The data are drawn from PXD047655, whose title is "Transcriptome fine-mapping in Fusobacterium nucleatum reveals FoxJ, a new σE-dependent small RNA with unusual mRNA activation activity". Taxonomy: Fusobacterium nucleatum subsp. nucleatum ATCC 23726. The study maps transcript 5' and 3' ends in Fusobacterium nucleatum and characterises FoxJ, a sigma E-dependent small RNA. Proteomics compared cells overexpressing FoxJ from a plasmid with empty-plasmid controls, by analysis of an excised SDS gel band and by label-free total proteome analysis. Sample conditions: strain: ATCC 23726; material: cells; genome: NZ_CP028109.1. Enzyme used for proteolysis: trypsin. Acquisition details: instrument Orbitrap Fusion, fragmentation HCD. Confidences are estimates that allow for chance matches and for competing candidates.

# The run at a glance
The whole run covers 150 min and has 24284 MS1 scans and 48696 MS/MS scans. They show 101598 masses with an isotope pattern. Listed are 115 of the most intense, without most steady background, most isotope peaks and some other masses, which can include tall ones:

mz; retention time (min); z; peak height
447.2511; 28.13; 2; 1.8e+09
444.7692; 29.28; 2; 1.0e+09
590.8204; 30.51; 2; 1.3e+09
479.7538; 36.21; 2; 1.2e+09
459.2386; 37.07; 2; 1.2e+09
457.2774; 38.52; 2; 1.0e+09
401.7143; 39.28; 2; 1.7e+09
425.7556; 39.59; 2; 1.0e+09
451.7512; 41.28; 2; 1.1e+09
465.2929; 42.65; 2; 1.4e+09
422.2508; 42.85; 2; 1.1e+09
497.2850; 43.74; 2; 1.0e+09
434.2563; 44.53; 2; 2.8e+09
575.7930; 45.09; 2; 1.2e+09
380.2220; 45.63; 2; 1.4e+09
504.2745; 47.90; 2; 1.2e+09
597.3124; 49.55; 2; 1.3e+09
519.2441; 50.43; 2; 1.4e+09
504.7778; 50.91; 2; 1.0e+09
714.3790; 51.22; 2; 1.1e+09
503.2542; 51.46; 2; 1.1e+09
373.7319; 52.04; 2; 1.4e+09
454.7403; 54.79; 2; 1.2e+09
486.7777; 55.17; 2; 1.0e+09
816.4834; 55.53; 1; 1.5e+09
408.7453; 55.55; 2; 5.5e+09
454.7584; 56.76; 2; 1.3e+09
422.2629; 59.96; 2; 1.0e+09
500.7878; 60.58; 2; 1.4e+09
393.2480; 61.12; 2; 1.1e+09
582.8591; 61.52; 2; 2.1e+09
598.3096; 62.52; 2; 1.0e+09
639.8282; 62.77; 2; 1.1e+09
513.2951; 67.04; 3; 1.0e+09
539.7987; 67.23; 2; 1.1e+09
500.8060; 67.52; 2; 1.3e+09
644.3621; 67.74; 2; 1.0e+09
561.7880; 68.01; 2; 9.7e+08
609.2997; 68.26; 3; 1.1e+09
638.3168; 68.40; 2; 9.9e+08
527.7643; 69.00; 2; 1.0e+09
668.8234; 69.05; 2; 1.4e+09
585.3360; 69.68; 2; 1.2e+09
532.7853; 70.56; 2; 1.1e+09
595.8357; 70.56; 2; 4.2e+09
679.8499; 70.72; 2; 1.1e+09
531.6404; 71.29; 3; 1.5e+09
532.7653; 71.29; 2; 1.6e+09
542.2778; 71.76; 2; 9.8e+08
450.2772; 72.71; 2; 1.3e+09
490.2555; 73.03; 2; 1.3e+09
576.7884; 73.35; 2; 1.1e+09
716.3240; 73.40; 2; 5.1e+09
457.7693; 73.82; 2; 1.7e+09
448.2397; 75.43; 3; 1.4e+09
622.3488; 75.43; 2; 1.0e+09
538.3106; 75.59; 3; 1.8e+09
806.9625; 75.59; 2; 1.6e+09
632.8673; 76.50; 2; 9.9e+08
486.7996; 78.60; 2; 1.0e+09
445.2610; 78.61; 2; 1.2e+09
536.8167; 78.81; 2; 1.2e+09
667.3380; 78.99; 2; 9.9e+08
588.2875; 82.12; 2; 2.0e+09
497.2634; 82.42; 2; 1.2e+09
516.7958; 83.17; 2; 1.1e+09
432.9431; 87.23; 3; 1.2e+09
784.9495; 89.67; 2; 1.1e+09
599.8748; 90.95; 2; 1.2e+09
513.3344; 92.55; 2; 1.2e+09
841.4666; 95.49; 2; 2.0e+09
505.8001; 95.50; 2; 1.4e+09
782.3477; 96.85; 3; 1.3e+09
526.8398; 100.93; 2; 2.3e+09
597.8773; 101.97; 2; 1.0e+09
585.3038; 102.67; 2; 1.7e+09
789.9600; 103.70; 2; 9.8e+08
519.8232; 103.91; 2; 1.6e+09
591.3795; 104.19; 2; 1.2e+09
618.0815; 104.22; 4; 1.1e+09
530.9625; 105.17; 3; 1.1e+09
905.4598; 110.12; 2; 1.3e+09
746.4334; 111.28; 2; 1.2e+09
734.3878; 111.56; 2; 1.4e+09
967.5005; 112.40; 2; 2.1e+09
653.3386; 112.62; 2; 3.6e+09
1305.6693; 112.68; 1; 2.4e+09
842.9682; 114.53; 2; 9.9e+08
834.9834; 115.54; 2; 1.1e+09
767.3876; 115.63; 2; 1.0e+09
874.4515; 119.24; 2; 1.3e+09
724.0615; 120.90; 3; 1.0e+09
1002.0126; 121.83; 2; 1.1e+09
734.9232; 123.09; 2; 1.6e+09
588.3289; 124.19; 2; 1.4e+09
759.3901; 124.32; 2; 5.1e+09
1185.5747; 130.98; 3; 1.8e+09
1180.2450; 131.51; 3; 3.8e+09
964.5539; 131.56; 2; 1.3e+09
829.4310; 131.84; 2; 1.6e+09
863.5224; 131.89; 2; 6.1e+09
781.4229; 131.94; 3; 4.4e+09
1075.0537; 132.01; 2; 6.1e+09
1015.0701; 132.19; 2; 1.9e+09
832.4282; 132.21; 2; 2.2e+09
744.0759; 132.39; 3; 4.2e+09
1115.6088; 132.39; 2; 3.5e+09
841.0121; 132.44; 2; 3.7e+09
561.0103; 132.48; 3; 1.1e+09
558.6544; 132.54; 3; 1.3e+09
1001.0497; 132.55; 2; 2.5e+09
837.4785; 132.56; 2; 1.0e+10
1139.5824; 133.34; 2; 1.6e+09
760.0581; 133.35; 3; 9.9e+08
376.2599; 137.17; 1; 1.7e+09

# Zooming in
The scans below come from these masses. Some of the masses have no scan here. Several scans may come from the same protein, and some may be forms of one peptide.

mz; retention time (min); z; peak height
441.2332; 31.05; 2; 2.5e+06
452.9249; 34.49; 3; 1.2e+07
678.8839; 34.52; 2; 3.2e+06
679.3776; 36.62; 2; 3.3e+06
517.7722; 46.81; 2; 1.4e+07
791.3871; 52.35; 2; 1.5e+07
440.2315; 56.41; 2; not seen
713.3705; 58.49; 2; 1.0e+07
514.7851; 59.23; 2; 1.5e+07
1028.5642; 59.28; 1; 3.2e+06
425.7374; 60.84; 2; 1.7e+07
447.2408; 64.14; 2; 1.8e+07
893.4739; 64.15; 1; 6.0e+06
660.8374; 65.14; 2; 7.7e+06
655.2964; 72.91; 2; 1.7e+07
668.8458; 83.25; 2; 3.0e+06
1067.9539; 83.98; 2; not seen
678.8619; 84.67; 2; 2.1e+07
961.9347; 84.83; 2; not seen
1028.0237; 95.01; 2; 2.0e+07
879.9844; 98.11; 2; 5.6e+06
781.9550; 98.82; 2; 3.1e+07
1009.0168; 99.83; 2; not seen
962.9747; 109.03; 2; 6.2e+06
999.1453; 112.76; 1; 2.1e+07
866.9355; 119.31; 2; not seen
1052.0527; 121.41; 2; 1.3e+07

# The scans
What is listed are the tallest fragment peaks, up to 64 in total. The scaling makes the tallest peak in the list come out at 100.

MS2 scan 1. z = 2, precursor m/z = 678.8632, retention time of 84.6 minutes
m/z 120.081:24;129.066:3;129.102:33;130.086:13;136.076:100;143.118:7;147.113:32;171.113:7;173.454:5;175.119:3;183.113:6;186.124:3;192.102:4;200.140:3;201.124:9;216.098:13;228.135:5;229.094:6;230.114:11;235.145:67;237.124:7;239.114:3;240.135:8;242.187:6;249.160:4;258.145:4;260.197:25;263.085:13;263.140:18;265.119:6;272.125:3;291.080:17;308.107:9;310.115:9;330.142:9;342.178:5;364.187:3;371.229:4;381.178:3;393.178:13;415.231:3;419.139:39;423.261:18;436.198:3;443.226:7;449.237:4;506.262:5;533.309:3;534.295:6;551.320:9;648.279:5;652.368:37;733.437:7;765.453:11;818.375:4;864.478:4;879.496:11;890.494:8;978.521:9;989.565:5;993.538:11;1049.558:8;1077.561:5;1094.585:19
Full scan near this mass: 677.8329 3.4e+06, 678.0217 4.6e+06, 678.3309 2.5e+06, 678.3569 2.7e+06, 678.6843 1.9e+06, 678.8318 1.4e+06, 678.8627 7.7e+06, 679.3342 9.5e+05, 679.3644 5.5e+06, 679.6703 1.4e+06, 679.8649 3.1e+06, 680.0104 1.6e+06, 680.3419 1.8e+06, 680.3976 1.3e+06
Sequence: VYTNNITQYLK (99%)
Peak annotations: 147.113 y1, 260.197 y2, 423.261 y3, 551.320 y4, 652.368 y5, 765.453 y6, 879.496 y7, 993.538 y8, 1094.585 y9, 263.140 b2, 364.187 b3, 129.102 y1-H2O, 130.086 y1-NH3, 242.187 y2-H2O, 533.309 y4-H2O, 534.295 y4-NH3, 1077.561 y9-NH3, 235.145 a2, 200.140 int NI-CO, 216.098 int TN, 228.135 int NI, 229.094 int NN, 230.114 int TQ, 237.124 int YT-CO, 265.119 int YT, 330.142 int TNN, 342.178 int NNI, 393.178 int TQY, 443.226 int TNNI, 506.262 int ITQY, 136.076 imm Y
Looks chimeric with: DGHANMGGILAFR/2 at m/z 679.84, with 175.119 y1, 310.115 b3, 733.437 y7, 864.478 y8, 978.521 y9, 1049.558 y10

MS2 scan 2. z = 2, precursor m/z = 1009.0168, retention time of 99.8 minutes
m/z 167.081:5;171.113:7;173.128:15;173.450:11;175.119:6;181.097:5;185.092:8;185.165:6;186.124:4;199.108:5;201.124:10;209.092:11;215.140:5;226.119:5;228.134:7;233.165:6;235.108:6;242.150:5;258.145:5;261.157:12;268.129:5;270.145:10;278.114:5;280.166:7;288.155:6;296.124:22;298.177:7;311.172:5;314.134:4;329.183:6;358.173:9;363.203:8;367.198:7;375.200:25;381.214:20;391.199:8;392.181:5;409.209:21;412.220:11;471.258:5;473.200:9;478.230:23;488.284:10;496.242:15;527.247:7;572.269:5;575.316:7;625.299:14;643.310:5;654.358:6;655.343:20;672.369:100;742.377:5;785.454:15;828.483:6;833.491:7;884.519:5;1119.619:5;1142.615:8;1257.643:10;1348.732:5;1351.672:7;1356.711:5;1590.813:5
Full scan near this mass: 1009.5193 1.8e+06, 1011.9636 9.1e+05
Sequence: EPSLSFVDSGNVLPSINNK (99%)
Peak annotations: 261.157 y2, 375.200 y3, 488.284 y4, 575.316 y5, 672.369 y6, 785.454 y7, 884.519 y8, 1142.615 y11, 1257.643 y12, 1356.711 y13, 1590.813 y15, 314.134 b3, 358.173 y3-NH3, 471.258 y4-NH3, 654.358 y6-H2O, 655.343 y6-NH3, 209.092 b2-H2O, 296.124 b3-H2O, 409.209 b4-H2O, 496.242 b5-H2O, 643.310 b6-H2O, 742.377 b7-H2O, 199.108 a2, 167.081 int PS-H2O, 173.128 int SL-CO, 185.092 int PS, 201.124 int SL, 228.134 int IN, 235.108 int SF, 270.145 int SLS-H2O, 280.166 int PSL-H2O, 288.155 int SLS, 298.177 int PSL, 412.220 int PSIN

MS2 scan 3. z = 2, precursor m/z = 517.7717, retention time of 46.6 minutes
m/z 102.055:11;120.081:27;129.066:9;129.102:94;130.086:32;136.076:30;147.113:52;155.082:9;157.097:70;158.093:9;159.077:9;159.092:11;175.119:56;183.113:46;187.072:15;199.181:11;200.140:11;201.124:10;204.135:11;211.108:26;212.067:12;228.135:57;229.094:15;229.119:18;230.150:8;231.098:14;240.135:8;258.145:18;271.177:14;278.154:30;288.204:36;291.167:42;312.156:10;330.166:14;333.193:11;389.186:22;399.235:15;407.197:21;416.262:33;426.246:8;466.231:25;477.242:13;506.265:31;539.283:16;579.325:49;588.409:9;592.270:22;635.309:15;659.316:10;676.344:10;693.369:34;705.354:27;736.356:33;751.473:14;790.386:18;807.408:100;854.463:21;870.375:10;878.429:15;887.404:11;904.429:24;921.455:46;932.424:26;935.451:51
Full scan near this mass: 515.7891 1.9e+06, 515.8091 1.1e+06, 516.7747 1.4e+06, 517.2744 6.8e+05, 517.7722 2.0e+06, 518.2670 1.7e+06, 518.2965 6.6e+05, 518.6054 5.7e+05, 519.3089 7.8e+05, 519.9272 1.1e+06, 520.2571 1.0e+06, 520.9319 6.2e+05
Sequence: LNNNYQLR (99%)
Peak annotations: 175.119 y1, 288.204 y2, 416.262 y3, 579.325 y4, 693.369 y5, 807.408 y6, 921.455 y7, 228.135 b2, 158.093 y1-NH3, 271.177 y2-NH3, 399.235 y3-NH3, 676.344 y5-NH3, 790.386 y6-NH3, 904.429 y7-NH3, 211.108 b2-NH3, 200.140 a2, 136.076 imm Y
Looks chimeric with: VGAATEVEMK/2 at m/z 517.76, with 147.113 y1, 157.097 b2, 278.154 y2, 407.197 y3, 506.265 y4, 635.309 y5, 736.356 y6, 878.429 y8, 935.451 y9

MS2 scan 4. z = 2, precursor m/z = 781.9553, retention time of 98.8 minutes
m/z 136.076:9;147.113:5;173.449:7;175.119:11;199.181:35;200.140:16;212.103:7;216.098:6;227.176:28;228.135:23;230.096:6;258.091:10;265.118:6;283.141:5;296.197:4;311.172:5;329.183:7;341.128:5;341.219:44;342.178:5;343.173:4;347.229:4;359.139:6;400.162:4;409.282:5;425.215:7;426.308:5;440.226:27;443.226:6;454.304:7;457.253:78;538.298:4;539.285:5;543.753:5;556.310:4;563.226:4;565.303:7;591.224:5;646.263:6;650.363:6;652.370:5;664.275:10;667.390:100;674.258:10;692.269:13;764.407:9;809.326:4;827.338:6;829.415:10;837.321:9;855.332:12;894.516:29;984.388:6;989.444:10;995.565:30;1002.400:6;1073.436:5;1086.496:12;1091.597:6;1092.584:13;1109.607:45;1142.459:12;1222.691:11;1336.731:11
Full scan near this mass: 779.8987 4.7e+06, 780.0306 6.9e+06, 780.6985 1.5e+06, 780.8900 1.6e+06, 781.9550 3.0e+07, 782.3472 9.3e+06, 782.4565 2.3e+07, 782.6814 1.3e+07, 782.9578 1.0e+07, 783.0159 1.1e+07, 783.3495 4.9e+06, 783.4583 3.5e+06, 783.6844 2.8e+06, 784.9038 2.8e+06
Sequence: LLNLNTLNPIPNAR (99%)
Peak annotations: 175.119 y1, 457.253 y4, 667.390 y6, 894.516 y8, 995.565 y9, 1109.607 y10, 1222.691 y11, 1336.731 y12, 227.176 b2, 341.219 b3, 454.304 b4, 343.173 y3-NH3, 440.226 y4-NH3, 650.363 y6-NH3, 764.407 y7-NH3, 1091.597 y10-H2O, 1092.584 y10-NH3, 652.370 b6-NH3, 199.181 a2, 426.308 a4, 200.140 int LN-CO, 212.103 int NP, 216.098 int NT, 228.135 int LN, 283.141 int PNA, 311.172 int LNT-H2O, 329.183 int LNT, 342.178 int NLN, 443.226 int NLNT

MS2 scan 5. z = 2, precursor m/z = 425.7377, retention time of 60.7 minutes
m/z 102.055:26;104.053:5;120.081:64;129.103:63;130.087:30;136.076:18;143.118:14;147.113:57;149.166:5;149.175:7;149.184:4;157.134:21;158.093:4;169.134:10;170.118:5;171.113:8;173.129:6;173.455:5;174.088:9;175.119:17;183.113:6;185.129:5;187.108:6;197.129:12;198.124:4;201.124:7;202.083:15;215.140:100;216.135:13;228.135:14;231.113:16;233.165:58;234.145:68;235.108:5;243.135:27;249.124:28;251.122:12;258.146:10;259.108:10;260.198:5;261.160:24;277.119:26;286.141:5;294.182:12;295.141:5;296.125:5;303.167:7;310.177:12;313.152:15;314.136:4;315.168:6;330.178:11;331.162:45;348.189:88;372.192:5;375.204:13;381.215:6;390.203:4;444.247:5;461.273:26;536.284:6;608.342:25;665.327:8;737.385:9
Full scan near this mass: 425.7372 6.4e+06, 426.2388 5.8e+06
Sequence: LEFINSK (99%)
Peak annotations: 147.113 y1, 234.145 y2, 348.189 y3, 461.273 y4, 608.342 y5, 737.385 y6, 243.135 b2, 390.203 b3, 129.103 y1-H2O, 130.087 y1-NH3, 216.135 y2-H2O, 330.178 y3-H2O, 331.162 y3-NH3, 444.247 y4-NH3, 372.192 b3-H2O, 215.140 a2, 174.088 int NS-CO, 202.083 int NS, 228.135 int IN, 233.165 int FI-CO, 249.124 int EF-CO, 259.108 int EF-H2O, 261.160 int FI, 277.119 int EF, 315.168 int INS, 375.204 int FIN, 102.055 imm E, 120.081 imm F

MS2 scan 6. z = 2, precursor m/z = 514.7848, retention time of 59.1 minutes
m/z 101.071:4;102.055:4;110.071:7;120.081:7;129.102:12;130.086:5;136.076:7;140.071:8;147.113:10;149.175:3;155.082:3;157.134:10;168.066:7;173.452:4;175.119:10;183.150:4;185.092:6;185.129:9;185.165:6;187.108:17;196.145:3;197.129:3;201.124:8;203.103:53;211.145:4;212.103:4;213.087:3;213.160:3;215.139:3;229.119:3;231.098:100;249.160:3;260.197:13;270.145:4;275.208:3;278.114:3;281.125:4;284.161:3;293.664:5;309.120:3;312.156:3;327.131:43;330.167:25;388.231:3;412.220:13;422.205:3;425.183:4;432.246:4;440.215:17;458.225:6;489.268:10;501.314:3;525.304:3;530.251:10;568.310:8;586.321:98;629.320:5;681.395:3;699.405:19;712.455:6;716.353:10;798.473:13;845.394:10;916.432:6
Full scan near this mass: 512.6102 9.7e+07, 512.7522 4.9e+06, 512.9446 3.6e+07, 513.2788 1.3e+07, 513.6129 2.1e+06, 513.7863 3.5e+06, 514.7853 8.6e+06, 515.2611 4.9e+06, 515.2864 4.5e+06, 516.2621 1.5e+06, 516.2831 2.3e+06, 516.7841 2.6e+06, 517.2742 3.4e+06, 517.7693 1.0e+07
Sequence: TEVLPGGDLK (99%)
Peak annotations: 147.113 y1, 260.197 y2, 432.246 y4, 489.268 y5, 586.321 y6, 293.664 y6++, 699.405 y7, 798.473 y8, 231.098 b2, 330.167 b3, 129.102 y1-H2O, 130.086 y1-NH3, 568.310 y6-H2O, 681.395 y7-H2O, 213.087 b2-H2O, 312.156 b3-H2O, 203.103 a2, 155.082 int PG, 183.150 int LP-CO, 185.165 int VL-CO, 201.124 int EV-CO, 211.145 int LP, 212.103 int PGG, 213.160 int VL, 229.119 int EV, 327.131 int PGGD, 440.215 int PGGDL, 102.055 imm E

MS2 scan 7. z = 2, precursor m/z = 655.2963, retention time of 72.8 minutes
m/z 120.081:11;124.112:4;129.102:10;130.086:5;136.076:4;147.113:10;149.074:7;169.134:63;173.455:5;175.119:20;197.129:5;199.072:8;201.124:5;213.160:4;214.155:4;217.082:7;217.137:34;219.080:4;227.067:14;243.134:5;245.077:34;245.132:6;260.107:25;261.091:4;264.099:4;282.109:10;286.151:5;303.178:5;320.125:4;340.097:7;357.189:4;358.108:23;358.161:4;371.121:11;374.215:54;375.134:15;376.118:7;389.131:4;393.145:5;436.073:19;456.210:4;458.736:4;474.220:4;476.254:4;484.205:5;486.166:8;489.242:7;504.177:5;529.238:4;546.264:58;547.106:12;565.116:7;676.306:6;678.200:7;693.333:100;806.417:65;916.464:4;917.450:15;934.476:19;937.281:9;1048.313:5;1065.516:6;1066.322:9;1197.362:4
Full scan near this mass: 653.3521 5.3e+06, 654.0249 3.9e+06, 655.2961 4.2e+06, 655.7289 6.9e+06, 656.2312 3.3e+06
Sequence: EDMQLFGDAQR (99%)
Peak annotations: 175.119 y1, 303.178 y2, 374.215 y3, 489.242 y4, 546.264 y5, 693.333 y6, 806.417 y7, 934.476 y8, 1065.516 y9, 245.077 b2, 376.118 b3, 504.177 b4, 286.151 y2-NH3, 357.189 y3-NH3, 529.238 y5-NH3, 676.306 y6-NH3, 916.464 y8-H2O, 917.450 y8-NH3, 458.736 y8-H2O++, 227.067 b2-H2O, 358.108 b3-H2O, 486.166 b4-H2O, 217.082 a2, 260.107 int MQ, 320.125 int FGD, 375.134 int DMQ, 120.081 imm F

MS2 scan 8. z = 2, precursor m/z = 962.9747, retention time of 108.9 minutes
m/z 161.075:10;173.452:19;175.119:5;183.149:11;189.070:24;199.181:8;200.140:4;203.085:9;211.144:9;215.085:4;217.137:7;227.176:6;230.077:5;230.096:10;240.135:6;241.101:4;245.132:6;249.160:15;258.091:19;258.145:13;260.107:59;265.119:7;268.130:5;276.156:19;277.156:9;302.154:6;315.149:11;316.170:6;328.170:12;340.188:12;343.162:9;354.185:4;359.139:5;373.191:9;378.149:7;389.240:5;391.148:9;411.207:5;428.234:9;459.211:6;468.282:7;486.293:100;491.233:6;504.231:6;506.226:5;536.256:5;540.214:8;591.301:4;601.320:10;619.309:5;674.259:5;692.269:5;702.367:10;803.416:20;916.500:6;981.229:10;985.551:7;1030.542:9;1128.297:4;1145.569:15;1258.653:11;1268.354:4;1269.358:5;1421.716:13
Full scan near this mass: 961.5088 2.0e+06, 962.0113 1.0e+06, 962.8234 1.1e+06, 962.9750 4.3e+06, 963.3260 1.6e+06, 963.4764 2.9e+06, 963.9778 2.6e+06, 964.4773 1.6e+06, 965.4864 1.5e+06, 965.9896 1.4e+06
Sequence: GMAMLYIDNLTTDPIEK (99%)
Peak annotations: 276.156 y2, 389.240 y3, 486.293 y4, 601.320 y5, 702.367 y6, 803.416 y7, 916.500 y8, 1030.542 y9, 1145.569 y10, 1258.653 y11, 1421.716 y12, 189.070 b2, 260.107 b3, 391.148 b4, 504.231 b5, 258.145 y2-H2O, 468.282 y4-H2O, 161.075 a2, 183.149 int PI-CO, 203.085 int MA, 211.144 int PI, 217.137 int ML-CO, 230.077 int DN, 245.132 int ML, 249.160 int LY-CO, 277.156 int LY, 316.170 int AML, 340.188 int PIE, 343.162 int IDN, 506.226 int YIDN

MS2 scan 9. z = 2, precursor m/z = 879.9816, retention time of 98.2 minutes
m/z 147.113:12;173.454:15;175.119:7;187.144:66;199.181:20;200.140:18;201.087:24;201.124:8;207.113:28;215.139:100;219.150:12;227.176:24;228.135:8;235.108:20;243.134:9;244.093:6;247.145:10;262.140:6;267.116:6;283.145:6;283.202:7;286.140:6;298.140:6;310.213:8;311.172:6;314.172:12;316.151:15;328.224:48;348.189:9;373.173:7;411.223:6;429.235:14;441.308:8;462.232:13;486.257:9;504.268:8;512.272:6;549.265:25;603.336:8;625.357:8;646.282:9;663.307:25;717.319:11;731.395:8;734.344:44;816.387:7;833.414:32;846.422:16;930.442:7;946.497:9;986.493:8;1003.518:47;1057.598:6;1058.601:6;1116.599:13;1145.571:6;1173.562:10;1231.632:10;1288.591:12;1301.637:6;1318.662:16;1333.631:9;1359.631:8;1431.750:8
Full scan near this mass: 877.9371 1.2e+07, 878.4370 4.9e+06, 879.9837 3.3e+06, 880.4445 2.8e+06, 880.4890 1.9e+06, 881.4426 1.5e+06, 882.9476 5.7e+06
Sequence: TIILSDIGIVANSNNSK (99%)
Peak annotations: 147.113 y1, 348.189 y3, 462.232 y4, 549.265 y5, 663.307 y6, 734.344 y7, 833.414 y8, 946.497 y9, 1003.518 y10, 1116.599 y11, 1231.632 y12, 1318.662 y13, 1431.750 y14, 215.139 b2, 328.224 b3, 441.308 b4, 646.282 y6-NH3, 717.319 y7-NH3, 816.387 y8-NH3, 986.493 y10-NH3, 1301.637 y13-NH3, 310.213 b3-H2O, 625.357 b6-H2O, 187.144 a2, 199.181 int II-CO, 201.124 int LS, 227.176 int II, 286.140 int DIG, 298.140 int LSD-H2O, 316.151 int LSD, 373.173 int SDIG, 429.235 int ILSD

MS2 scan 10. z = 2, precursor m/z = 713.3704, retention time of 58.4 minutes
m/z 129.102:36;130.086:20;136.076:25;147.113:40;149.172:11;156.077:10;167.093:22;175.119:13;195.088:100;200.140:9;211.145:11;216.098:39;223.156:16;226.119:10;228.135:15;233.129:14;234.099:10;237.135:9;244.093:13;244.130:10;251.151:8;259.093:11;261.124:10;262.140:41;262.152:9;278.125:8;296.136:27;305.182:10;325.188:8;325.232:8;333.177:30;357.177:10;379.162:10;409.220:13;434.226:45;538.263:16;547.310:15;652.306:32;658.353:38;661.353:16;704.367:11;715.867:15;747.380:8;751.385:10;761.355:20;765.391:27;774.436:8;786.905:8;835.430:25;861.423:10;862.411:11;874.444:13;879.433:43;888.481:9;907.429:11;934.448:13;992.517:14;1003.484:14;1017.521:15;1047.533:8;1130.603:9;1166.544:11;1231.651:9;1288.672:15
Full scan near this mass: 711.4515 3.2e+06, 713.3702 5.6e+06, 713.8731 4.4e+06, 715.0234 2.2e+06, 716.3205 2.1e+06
Sequence: HGTIENLNITADK (99%)
Peak annotations: 147.113 y1, 262.140 y2, 333.177 y3, 434.226 y4, 547.310 y5, 661.353 y6, 774.436 y7, 888.481 y8, 1017.521 y9, 1130.603 y10, 1231.651 y11, 1288.672 y12, 195.088 b2, 296.136 b3, 409.220 b4, 538.263 b5, 652.306 b6, 765.391 b7, 879.433 b8, 992.517 b9, 129.102 y1-H2O, 130.086 y1-NH3, 244.130 y2-H2O, 278.125 b3-H2O, 747.380 b7-H2O, 861.423 b8-H2O, 862.411 b8-NH3, 167.093 a2, 704.367 precursor-H2O++, 200.140 int NL-CO, 228.135 int NL, 244.093 int EN, 357.177 int IEN
Looks chimeric with: TNYLDNEGTISAK/2 at m/z 713.35, with 216.098 b2, 305.182 y3, 379.162 b3, 934.448 y9, 1047.533 y10

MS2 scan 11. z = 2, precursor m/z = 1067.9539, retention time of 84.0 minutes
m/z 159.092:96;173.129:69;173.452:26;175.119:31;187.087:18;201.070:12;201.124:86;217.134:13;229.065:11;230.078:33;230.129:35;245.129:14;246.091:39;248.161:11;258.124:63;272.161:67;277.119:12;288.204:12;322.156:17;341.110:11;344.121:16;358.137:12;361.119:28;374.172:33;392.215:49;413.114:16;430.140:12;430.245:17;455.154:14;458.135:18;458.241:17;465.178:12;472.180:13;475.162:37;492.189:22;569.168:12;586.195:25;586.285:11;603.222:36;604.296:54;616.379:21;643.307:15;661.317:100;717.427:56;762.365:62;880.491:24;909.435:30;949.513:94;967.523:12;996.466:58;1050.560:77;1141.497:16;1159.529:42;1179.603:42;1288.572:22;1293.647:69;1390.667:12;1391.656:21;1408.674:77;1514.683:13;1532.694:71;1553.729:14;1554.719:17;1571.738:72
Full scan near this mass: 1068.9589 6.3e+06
Sequence: MNDNQPFEYSFTGPDGSTK (99%)
Peak annotations: 248.161 y2, 392.215 y4, 604.296 y6, 661.317 y7, 762.365 y8, 909.435 y9, 996.466 y10, 1159.529 y11, 1288.572 y12, 1532.694 y14, 246.091 b2, 361.119 b3, 475.162 b4, 603.222 b5, 586.285 y6-H2O, 643.307 y7-H2O, 1514.683 y14-H2O, 229.065 b2-NH3, 458.135 b4-NH3, 586.195 b5-NH3, 344.121 int NDN, 358.137 int DNQ, 374.172 int PFE, 472.180 int NDNQ

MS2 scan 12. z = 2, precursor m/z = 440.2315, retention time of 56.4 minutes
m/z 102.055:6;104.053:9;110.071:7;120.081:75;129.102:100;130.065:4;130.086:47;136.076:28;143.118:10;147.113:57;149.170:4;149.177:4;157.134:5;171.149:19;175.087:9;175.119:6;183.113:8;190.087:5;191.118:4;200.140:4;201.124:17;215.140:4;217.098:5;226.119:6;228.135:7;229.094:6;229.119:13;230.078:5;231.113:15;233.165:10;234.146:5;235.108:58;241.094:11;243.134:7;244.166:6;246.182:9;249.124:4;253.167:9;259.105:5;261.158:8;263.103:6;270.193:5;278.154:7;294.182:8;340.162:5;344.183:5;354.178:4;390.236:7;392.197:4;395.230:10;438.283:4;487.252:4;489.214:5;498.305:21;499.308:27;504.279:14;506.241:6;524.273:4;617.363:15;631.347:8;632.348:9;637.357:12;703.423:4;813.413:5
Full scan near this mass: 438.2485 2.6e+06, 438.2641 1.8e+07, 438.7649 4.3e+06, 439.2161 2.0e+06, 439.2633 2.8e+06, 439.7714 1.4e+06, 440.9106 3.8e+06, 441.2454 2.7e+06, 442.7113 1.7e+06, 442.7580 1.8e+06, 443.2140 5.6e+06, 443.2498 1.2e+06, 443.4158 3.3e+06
Sequence: DFINGSVK (85%)
Peak annotations: 147.113 y1, 246.182 y2, 390.236 y4, 504.279 y5, 617.363 y6, 263.103 b2, 129.102 y1-H2O, 130.086 y1-NH3, 487.252 y5-NH3, 235.108 a2, 241.094 int NGS-H2O, 259.105 int NGS, 120.081 imm F

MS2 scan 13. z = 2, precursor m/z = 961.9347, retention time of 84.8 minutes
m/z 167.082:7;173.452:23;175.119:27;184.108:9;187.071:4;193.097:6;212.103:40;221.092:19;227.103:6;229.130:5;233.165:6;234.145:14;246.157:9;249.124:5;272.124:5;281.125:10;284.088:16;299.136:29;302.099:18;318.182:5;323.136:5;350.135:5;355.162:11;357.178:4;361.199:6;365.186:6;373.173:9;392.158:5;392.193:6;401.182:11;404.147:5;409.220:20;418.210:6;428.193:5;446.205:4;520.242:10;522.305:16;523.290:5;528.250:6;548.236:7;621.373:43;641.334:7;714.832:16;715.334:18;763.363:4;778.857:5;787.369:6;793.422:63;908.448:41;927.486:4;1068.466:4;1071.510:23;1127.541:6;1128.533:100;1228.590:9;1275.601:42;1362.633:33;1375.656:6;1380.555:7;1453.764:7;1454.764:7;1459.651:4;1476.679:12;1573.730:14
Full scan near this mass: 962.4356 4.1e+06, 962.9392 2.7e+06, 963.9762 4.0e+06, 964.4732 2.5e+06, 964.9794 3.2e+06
Sequence: YGEPNSFGYDGDVIYAR (99%)
Peak annotations: 175.119 y1, 246.157 y2, 409.220 y3, 522.305 y4, 621.373 y5, 793.422 y7, 908.448 y8, 1071.510 y9, 1128.533 y10, 1275.601 y11, 1362.633 y12, 1476.679 y13, 1573.730 y14, 787.369 y14++, 221.092 b2, 350.135 b3, 229.130 y2-NH3, 392.193 y3-NH3, 1459.651 y13-NH3, 778.857 y14-NH3++, 193.097 a2, 184.108 int PN-CO, 187.071 int GE, 212.103 int PN, 227.103 int EP, 272.124 int GDV, 281.125 int PNS-H2O, 299.136 int PNS, 446.205 int PNSF

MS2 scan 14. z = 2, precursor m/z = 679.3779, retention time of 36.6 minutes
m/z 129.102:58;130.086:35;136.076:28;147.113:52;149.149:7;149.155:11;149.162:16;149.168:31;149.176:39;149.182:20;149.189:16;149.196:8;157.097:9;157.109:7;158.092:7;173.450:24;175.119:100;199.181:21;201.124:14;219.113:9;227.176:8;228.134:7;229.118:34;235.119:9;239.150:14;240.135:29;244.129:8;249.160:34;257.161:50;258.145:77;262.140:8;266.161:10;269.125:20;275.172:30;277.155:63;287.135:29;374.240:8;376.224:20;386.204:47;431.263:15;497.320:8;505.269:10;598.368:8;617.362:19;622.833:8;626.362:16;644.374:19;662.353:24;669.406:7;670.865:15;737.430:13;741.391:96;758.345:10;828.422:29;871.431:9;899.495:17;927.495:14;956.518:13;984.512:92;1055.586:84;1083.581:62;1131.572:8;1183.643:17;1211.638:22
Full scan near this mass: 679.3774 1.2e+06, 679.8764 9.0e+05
Sequence: IINREN(+0.98)SVGVQK (99%)
Peak annotations: 147.113 y1, 275.172 y2, 374.240 y3, 431.263 y4, 617.362 y6, 1131.572 y10, 622.833 y11++, 227.176 b2, 497.320 b4, 626.362 b5, 741.391 b6, 828.422 b7, 927.495 b8, 984.512 b9, 1083.581 b10, 1211.638 b11, 129.102 y1-H2O, 130.086 y1-NH3, 257.161 y2-H2O, 258.145 y2-NH3, 199.181 a2, 598.368 a5, 899.495 a8, 956.518 a9, 1055.586 a10, 1183.643 a11, 670.865 precursor-NH3++, 244.129 int SVG

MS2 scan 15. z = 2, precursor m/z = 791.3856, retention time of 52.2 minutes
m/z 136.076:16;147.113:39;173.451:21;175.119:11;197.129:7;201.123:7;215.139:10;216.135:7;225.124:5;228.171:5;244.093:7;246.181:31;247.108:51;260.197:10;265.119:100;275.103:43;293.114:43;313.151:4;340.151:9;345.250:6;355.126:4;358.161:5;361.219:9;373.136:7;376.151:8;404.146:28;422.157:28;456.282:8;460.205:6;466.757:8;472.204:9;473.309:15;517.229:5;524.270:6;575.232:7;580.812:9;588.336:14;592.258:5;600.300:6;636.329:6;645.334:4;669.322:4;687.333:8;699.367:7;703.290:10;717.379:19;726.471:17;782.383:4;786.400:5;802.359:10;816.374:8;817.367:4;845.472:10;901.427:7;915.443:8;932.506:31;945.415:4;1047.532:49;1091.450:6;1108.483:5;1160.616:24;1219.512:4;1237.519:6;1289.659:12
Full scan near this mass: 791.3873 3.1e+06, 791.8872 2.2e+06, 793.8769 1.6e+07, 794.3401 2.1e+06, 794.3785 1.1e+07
Sequence: EYEIDSKEDQVVK (99%)
Peak annotations: 147.113 y1, 246.181 y2, 345.250 y3, 473.309 y4, 588.336 y5, 717.379 y6, 845.472 y7, 932.506 y8, 466.757 y8++, 1047.532 y9, 524.270 y9++, 1160.616 y10, 580.812 y10++, 1289.659 y11, 645.334 y11++, 293.114 b2, 422.157 b3, 1237.519 b10, 228.171 y2-H2O, 456.282 y4-NH3, 699.367 y6-H2O, 636.329 y11-H2O++, 275.103 b2-H2O, 404.146 b3-H2O, 517.229 b4-H2O, 1091.450 b9-H2O, 1219.512 b10-H2O, 265.119 a2, 782.383 precursor-H2O++, 216.135 int SK, 244.093 int DQ, 340.151 int EID-H2O, 355.126 int EDQ-H2O, 358.161 int EID, 373.136 int EDQ, 460.205 int DSKE, 472.204 int EDQV, 136.076 imm Y

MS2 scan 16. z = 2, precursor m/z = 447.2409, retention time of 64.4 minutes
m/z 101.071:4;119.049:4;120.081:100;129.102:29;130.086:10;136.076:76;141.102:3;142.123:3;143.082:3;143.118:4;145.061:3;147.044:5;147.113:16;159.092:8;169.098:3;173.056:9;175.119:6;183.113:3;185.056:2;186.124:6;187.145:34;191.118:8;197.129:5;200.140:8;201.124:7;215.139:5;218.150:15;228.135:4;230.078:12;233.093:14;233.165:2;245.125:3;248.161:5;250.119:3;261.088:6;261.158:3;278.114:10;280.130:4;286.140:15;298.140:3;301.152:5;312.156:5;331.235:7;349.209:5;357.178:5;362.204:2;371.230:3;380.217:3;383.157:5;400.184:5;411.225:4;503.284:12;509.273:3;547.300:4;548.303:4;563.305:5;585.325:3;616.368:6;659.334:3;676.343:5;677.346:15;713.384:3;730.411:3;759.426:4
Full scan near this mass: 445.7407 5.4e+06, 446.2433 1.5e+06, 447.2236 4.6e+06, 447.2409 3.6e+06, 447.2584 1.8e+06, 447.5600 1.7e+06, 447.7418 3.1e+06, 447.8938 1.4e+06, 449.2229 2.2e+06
Sequence: YNIGDIAK (99%)
Peak annotations: 147.113 y1, 218.150 y2, 331.235 y3, 503.284 y5, 616.368 y6, 730.411 y7, 278.114 b2, 129.102 y1-H2O, 130.086 y1-NH3, 200.140 y2-H2O, 201.124 y2-NH3, 713.384 y7-NH3, 261.088 b2-NH3, 250.119 a2, 286.140 int IGD, 357.178 int GDIA, 400.184 int NIGD, 136.076 imm Y

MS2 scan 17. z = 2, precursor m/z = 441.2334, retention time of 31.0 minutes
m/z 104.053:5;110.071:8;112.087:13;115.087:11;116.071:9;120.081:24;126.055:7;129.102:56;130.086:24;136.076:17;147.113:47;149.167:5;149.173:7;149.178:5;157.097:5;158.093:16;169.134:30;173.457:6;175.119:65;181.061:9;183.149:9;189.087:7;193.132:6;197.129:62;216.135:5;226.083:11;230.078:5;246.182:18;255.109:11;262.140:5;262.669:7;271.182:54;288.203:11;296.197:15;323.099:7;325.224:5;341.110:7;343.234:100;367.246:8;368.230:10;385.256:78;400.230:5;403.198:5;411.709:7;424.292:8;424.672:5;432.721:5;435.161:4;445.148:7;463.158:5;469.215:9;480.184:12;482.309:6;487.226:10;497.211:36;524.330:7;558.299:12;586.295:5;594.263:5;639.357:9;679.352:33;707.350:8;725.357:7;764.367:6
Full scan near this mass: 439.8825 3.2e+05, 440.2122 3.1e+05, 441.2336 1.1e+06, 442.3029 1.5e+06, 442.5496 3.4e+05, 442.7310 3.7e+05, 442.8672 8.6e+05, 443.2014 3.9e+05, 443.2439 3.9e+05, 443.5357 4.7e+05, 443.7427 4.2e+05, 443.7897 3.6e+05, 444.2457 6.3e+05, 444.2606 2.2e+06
Sequence: (-17.03)-QNDRPLR (99%)
Peak annotations: 175.119 y1, 288.203 y2, 385.256 y3, 271.182 y4++, 226.083 b2, 341.110 b3, 497.211 b4, 594.263 b5, 707.350 b6, 158.093 y1-NH3, 367.246 y3-H2O, 368.230 y3-NH3, 524.330 y4-NH3, 262.669 y4-NH3++, 639.357 y5-NH3, 323.099 b3-H2O, 480.184 b4-NH3, 469.215 a4, 679.352 a6, 432.721 precursor-NH3++, 112.087 imm R-NH3

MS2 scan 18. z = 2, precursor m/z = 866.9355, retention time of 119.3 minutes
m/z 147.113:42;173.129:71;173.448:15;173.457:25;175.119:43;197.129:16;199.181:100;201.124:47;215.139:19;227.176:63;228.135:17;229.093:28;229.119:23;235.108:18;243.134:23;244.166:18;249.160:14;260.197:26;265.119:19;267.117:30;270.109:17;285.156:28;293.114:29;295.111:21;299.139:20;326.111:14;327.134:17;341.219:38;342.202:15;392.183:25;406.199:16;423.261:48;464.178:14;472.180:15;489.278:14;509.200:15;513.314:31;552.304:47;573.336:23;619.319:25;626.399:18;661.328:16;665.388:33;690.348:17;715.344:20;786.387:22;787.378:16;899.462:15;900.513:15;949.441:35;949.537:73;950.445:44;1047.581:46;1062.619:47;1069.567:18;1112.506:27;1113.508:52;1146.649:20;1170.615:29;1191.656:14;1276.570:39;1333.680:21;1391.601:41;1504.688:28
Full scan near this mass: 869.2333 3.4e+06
Sequence: MYYEVFLVDEGVLR (90%)
Peak annotations: 175.119 y1, 573.336 y5, 900.513 y8, 1047.581 y9, 1146.649 y10, 295.111 b2, 267.117 a2
Looks chimeric with: SLNNNEIGNIIEYLK/2 at m/z 867.46, with 147.113 y1, 201.124 b2, 260.197 y2, 423.261 y3, 552.304 y4, 665.388 y5, 949.537 y8, 1062.619 y9, 1191.656 y10

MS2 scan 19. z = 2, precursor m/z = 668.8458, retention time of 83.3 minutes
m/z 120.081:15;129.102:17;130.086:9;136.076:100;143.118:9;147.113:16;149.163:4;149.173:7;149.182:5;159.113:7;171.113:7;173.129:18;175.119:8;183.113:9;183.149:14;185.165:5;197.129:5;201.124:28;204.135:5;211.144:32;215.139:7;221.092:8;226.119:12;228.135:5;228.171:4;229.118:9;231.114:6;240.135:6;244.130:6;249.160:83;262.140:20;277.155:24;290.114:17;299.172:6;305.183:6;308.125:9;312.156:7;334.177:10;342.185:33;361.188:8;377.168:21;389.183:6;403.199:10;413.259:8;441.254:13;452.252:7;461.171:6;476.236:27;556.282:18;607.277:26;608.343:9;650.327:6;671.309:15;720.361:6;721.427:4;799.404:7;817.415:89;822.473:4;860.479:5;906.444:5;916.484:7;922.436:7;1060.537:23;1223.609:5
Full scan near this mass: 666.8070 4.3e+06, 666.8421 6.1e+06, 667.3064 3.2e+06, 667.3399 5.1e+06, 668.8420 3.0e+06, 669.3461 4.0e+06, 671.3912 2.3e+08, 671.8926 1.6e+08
Sequence: LYGSVPLMVDDK (99%)
Peak annotations: 147.113 y1, 262.140 y2, 377.168 y3, 476.236 y4, 607.277 y5, 720.361 y6, 817.415 y7, 916.484 y8, 1060.537 y10, 1223.609 y11, 277.155 b2, 334.177 b3, 129.102 y1-H2O, 130.086 y1-NH3, 244.130 y2-H2O, 799.404 y7-H2O, 403.199 b4-H2O, 249.160 a2, 183.149 int PL-CO, 197.129 int VP, 211.144 int PL, 221.092 int YG, 290.114 int YGS-H2O, 308.125 int YGS, 342.185 int PLM, 441.254 int VPLM, 461.171 int MVDD, 556.282 int PLMVD, 671.309 int PLMVDD, 136.076 imm Y

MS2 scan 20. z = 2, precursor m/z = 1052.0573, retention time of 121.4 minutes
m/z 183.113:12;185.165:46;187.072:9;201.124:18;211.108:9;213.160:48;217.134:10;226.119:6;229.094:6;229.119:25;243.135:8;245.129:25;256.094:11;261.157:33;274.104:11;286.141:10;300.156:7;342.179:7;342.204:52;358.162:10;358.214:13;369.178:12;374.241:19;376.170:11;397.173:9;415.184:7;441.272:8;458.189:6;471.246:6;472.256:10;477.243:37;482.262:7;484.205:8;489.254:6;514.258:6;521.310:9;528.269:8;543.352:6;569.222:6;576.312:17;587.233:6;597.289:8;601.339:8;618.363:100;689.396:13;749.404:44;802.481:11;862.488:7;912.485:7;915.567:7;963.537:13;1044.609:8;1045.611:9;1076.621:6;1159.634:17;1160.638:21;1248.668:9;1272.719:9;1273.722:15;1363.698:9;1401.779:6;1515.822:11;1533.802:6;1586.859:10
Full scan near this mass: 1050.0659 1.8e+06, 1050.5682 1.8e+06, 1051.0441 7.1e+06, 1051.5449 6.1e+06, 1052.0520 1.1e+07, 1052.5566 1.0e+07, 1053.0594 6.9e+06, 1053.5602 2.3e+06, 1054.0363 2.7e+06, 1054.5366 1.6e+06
Sequence: LVEVEGLDGDITIMPFINK (50%); alternatively LVEVEGLDGDITIMPFLNK (50%)
The sequence fits with Ile and with Leu.
Peak annotations, assuming the first: 261.157 y2, 374.241 y3, 521.310 y4, 618.363 y5, 749.404 y6, 862.488 y7, 963.537 y8, 1076.621 y9, 1248.668 y11, 1363.698 y12, 1533.802 y14, 213.160 b2, 342.204 b3, 441.272 b4, 601.339 y5-NH3, 185.165 a2, 187.072 int EG, 201.124 int VE-CO, 211.108 int VE-H2O, 217.134 int PF-CO, 229.119 int VE, 245.129 int PF, 286.141 int VEG, 300.156 int EGL, 358.162 int EVE, 358.214 int PFI, 376.170 int MPF, 415.184 int EVEG, 472.256 int PFIN, 489.254 int IMPF

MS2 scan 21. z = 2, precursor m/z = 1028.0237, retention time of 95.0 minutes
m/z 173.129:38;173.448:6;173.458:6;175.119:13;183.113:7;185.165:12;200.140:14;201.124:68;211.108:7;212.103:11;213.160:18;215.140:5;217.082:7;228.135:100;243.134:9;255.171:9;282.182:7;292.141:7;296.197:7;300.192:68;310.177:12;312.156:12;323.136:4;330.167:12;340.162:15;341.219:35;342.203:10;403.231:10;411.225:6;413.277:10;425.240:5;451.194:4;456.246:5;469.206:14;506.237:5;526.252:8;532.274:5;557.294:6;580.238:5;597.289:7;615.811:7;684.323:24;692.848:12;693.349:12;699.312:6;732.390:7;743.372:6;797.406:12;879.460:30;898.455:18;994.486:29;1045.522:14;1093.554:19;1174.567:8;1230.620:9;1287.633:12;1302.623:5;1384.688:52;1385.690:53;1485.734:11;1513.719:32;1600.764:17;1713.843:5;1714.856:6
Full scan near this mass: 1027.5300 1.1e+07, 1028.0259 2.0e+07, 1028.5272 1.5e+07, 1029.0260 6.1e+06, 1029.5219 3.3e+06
Sequence: SIVLEPNQEFTLSASEYK (99%)
Peak annotations: 310.177 y2, 526.252 y4, 597.289 y5, 684.323 y6, 797.406 y7, 898.455 y8, 1045.522 y9, 1174.567 y10, 1302.623 y11, 1513.719 y13, 201.124 b2, 300.192 b3, 413.277 b4, 183.113 b2-H2O, 282.182 b3-H2O, 173.129 a2, 340.162 int PNQ, 342.203 int VLE, 469.206 int EPNQ

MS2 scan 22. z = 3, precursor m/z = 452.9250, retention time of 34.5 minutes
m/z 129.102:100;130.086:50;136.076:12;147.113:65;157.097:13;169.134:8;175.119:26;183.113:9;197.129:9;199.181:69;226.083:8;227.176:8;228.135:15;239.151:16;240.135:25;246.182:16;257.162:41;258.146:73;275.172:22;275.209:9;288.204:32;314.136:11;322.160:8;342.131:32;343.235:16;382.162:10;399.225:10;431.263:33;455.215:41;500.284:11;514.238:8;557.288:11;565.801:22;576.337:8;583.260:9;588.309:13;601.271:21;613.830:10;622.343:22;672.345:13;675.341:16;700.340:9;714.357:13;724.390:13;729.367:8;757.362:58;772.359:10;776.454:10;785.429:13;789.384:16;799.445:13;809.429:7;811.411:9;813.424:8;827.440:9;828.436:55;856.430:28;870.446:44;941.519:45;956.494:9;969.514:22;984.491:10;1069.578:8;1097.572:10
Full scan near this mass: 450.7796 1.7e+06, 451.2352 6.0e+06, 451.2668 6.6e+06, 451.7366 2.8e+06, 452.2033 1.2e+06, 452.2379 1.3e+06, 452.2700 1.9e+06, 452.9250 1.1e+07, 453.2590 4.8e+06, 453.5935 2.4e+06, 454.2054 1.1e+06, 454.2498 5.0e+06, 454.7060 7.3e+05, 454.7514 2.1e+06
Compared with scan 14, this peptide measures about 0.99 Da lighter. The peaks in common include that scan's b2, y1, y2 and y4. Shifted by that mass, divided by the ion's charge: that scan's b7 to 827.440, y11++ to 622.343.
Sequence: IINRENSVGVQK (99%)
Peak annotations: 147.113 y1, 275.172 y2, 431.263 y4, 565.801 y10++, 622.343 y11++, 227.176 b2, 827.440 b7, 129.102 y1-H2O, 130.086 y1-NH3, 257.162 y2-H2O, 258.146 y2-NH3, 557.288 y10-NH3++, 613.830 y11-NH3++, 809.429 b7-H2O, 199.181 a2, 799.445 a7, 514.238 int NREN

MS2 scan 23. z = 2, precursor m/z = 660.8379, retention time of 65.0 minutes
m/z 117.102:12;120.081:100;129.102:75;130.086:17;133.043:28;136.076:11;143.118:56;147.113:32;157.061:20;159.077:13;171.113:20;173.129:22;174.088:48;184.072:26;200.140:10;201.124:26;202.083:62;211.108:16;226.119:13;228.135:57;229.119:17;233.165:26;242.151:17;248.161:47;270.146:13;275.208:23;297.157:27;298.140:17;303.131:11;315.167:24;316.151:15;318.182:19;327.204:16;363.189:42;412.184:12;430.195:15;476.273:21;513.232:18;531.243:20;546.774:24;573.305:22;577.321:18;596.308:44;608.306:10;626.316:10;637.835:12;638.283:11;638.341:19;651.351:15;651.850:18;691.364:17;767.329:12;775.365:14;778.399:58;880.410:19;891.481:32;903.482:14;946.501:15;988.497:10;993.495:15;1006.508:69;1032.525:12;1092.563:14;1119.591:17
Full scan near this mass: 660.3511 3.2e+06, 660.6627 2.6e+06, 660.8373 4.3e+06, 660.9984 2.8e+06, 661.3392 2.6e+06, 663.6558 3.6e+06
Sequence: NSIDLSNTIDTK (99%)
Peak annotations: 147.113 y1, 248.161 y2, 363.189 y3, 476.273 y4, 577.321 y5, 691.364 y6, 778.399 y7, 891.481 y8, 1006.508 y9, 1119.591 y10, 202.083 b2, 315.167 b3, 430.195 b4, 129.102 y1-H2O, 130.086 y1-NH3, 988.497 y9-H2O, 184.072 b2-H2O, 297.157 b3-H2O, 298.140 b3-NH3, 412.184 b4-H2O, 174.088 a2, 303.131 int SNT, 316.151 int SID
Looks chimeric with: VQVILEC(+57.02)TETK/2 at m/z 660.35, with 228.135 b2, 327.204 b3, 638.283 y5, 767.329 y6, 880.410 y7, 993.495 y8, 1092.563 y9

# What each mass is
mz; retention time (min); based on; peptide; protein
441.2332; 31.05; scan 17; (-17.03)-QNDRPLR; Alpha-2-macroglobulin family protein (D5RAI8)
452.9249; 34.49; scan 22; IINRENSVGVQK; Alpha-2-macroglobulin family protein (D5RAI8)
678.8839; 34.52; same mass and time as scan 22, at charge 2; IINRENSVGVQK; Alpha-2-macroglobulin family protein (D5RAI8)
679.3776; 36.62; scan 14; IINREN(+0.98)SVGVQK; Alpha-2-macroglobulin family protein (D5RAI8)
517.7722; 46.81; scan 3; LNNNYQLR; Alpha-2-macroglobulin family protein (D5RAI8)
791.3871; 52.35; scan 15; EYEIDSKEDQVVK; Alpha-2-macroglobulin family protein (D5RAI8)
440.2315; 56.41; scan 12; DFINGSVK; Alpha-2-macroglobulin family protein (D5RAI8)
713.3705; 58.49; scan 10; HGTIENLNITADK; Alpha-2-macroglobulin family protein (D5RAI8)
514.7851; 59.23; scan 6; TEVLPGGDLK; Alpha-2-macroglobulin family protein (D5RAI8)
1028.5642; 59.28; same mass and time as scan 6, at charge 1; TEVLPGGDLK; Alpha-2-macroglobulin family protein (D5RAI8)
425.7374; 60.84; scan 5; LEFINSK; Alpha-2-macroglobulin family protein (D5RAI8)
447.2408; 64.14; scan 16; YNIGDIAK; Alpha-2-macroglobulin family protein (D5RAI8)
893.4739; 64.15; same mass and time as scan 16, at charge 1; YNIGDIAK; Alpha-2-macroglobulin family protein (D5RAI8)
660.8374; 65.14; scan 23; NSIDLSNTIDTK; Alpha-2-macroglobulin family protein (D5RAI8)
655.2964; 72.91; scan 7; EDMQLFGDAQR; Alpha-2-macroglobulin family protein (D5RAI8)
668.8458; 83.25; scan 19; LYGSVPLMVDDK; Alpha-2-macroglobulin family protein (D5RAI8)
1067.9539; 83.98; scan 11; MNDNQPFEYSFTGPDGSTK; Alpha-2-macroglobulin family protein (D5RAI8)
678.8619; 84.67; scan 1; VYTNNITQYLK; Alpha-2-macroglobulin family protein (D5RAI8)
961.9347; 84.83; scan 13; YGEPNSFGYDGDVIYAR; Alpha-2-macroglobulin family protein (D5RAI8)
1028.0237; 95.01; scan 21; SIVLEPNQEFTLSASEYK; Alpha-2-macroglobulin family protein (D5RAI8)
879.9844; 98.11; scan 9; TIILSDIGIVANSNNSK; Alpha-2-macroglobulin family protein (D5RAI8)
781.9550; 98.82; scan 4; LLNLNTLNPIPNAR; Alpha-2-macroglobulin family protein (D5RAI8)
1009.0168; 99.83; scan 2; EPSLSFVDSGNVLPSINNK; Alpha-2-macroglobulin family protein (D5RAI8)
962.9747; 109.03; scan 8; GMAMLYIDNLTTDPIEK; Alpha-2-macroglobulin family protein (D5RAI8)
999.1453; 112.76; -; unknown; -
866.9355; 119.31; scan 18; MYYEVFLVDEGVLR; Alpha-2-macroglobulin family protein (D5RAI8)
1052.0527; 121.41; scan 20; LVEVEGLDGDITIMPFINK (I or L uncertain); Alpha-2-macroglobulin family protein (D5RAI8)

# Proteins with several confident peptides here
- Scans 1, 2, 3, 4, 5, 6, 7, 8, 9, 10, 11, 12, 13, 14, 15, 16, 17, 18, 19, 20, 21, 22 and 23: 22 peptides of Alpha-2-macroglobulin family protein (HMPREF0397_0223, D5RAI8). These scans cover residues 78-96, 140-158, 177-187, 212-236, 258-274, 278-294, 299-319, 409-427, 606-617, 729-741, 744-751, 813-831, 843-852, 863-876, 943-953, 1113-1138, 1173-1189 and 1203-1210 of its 1618 residues.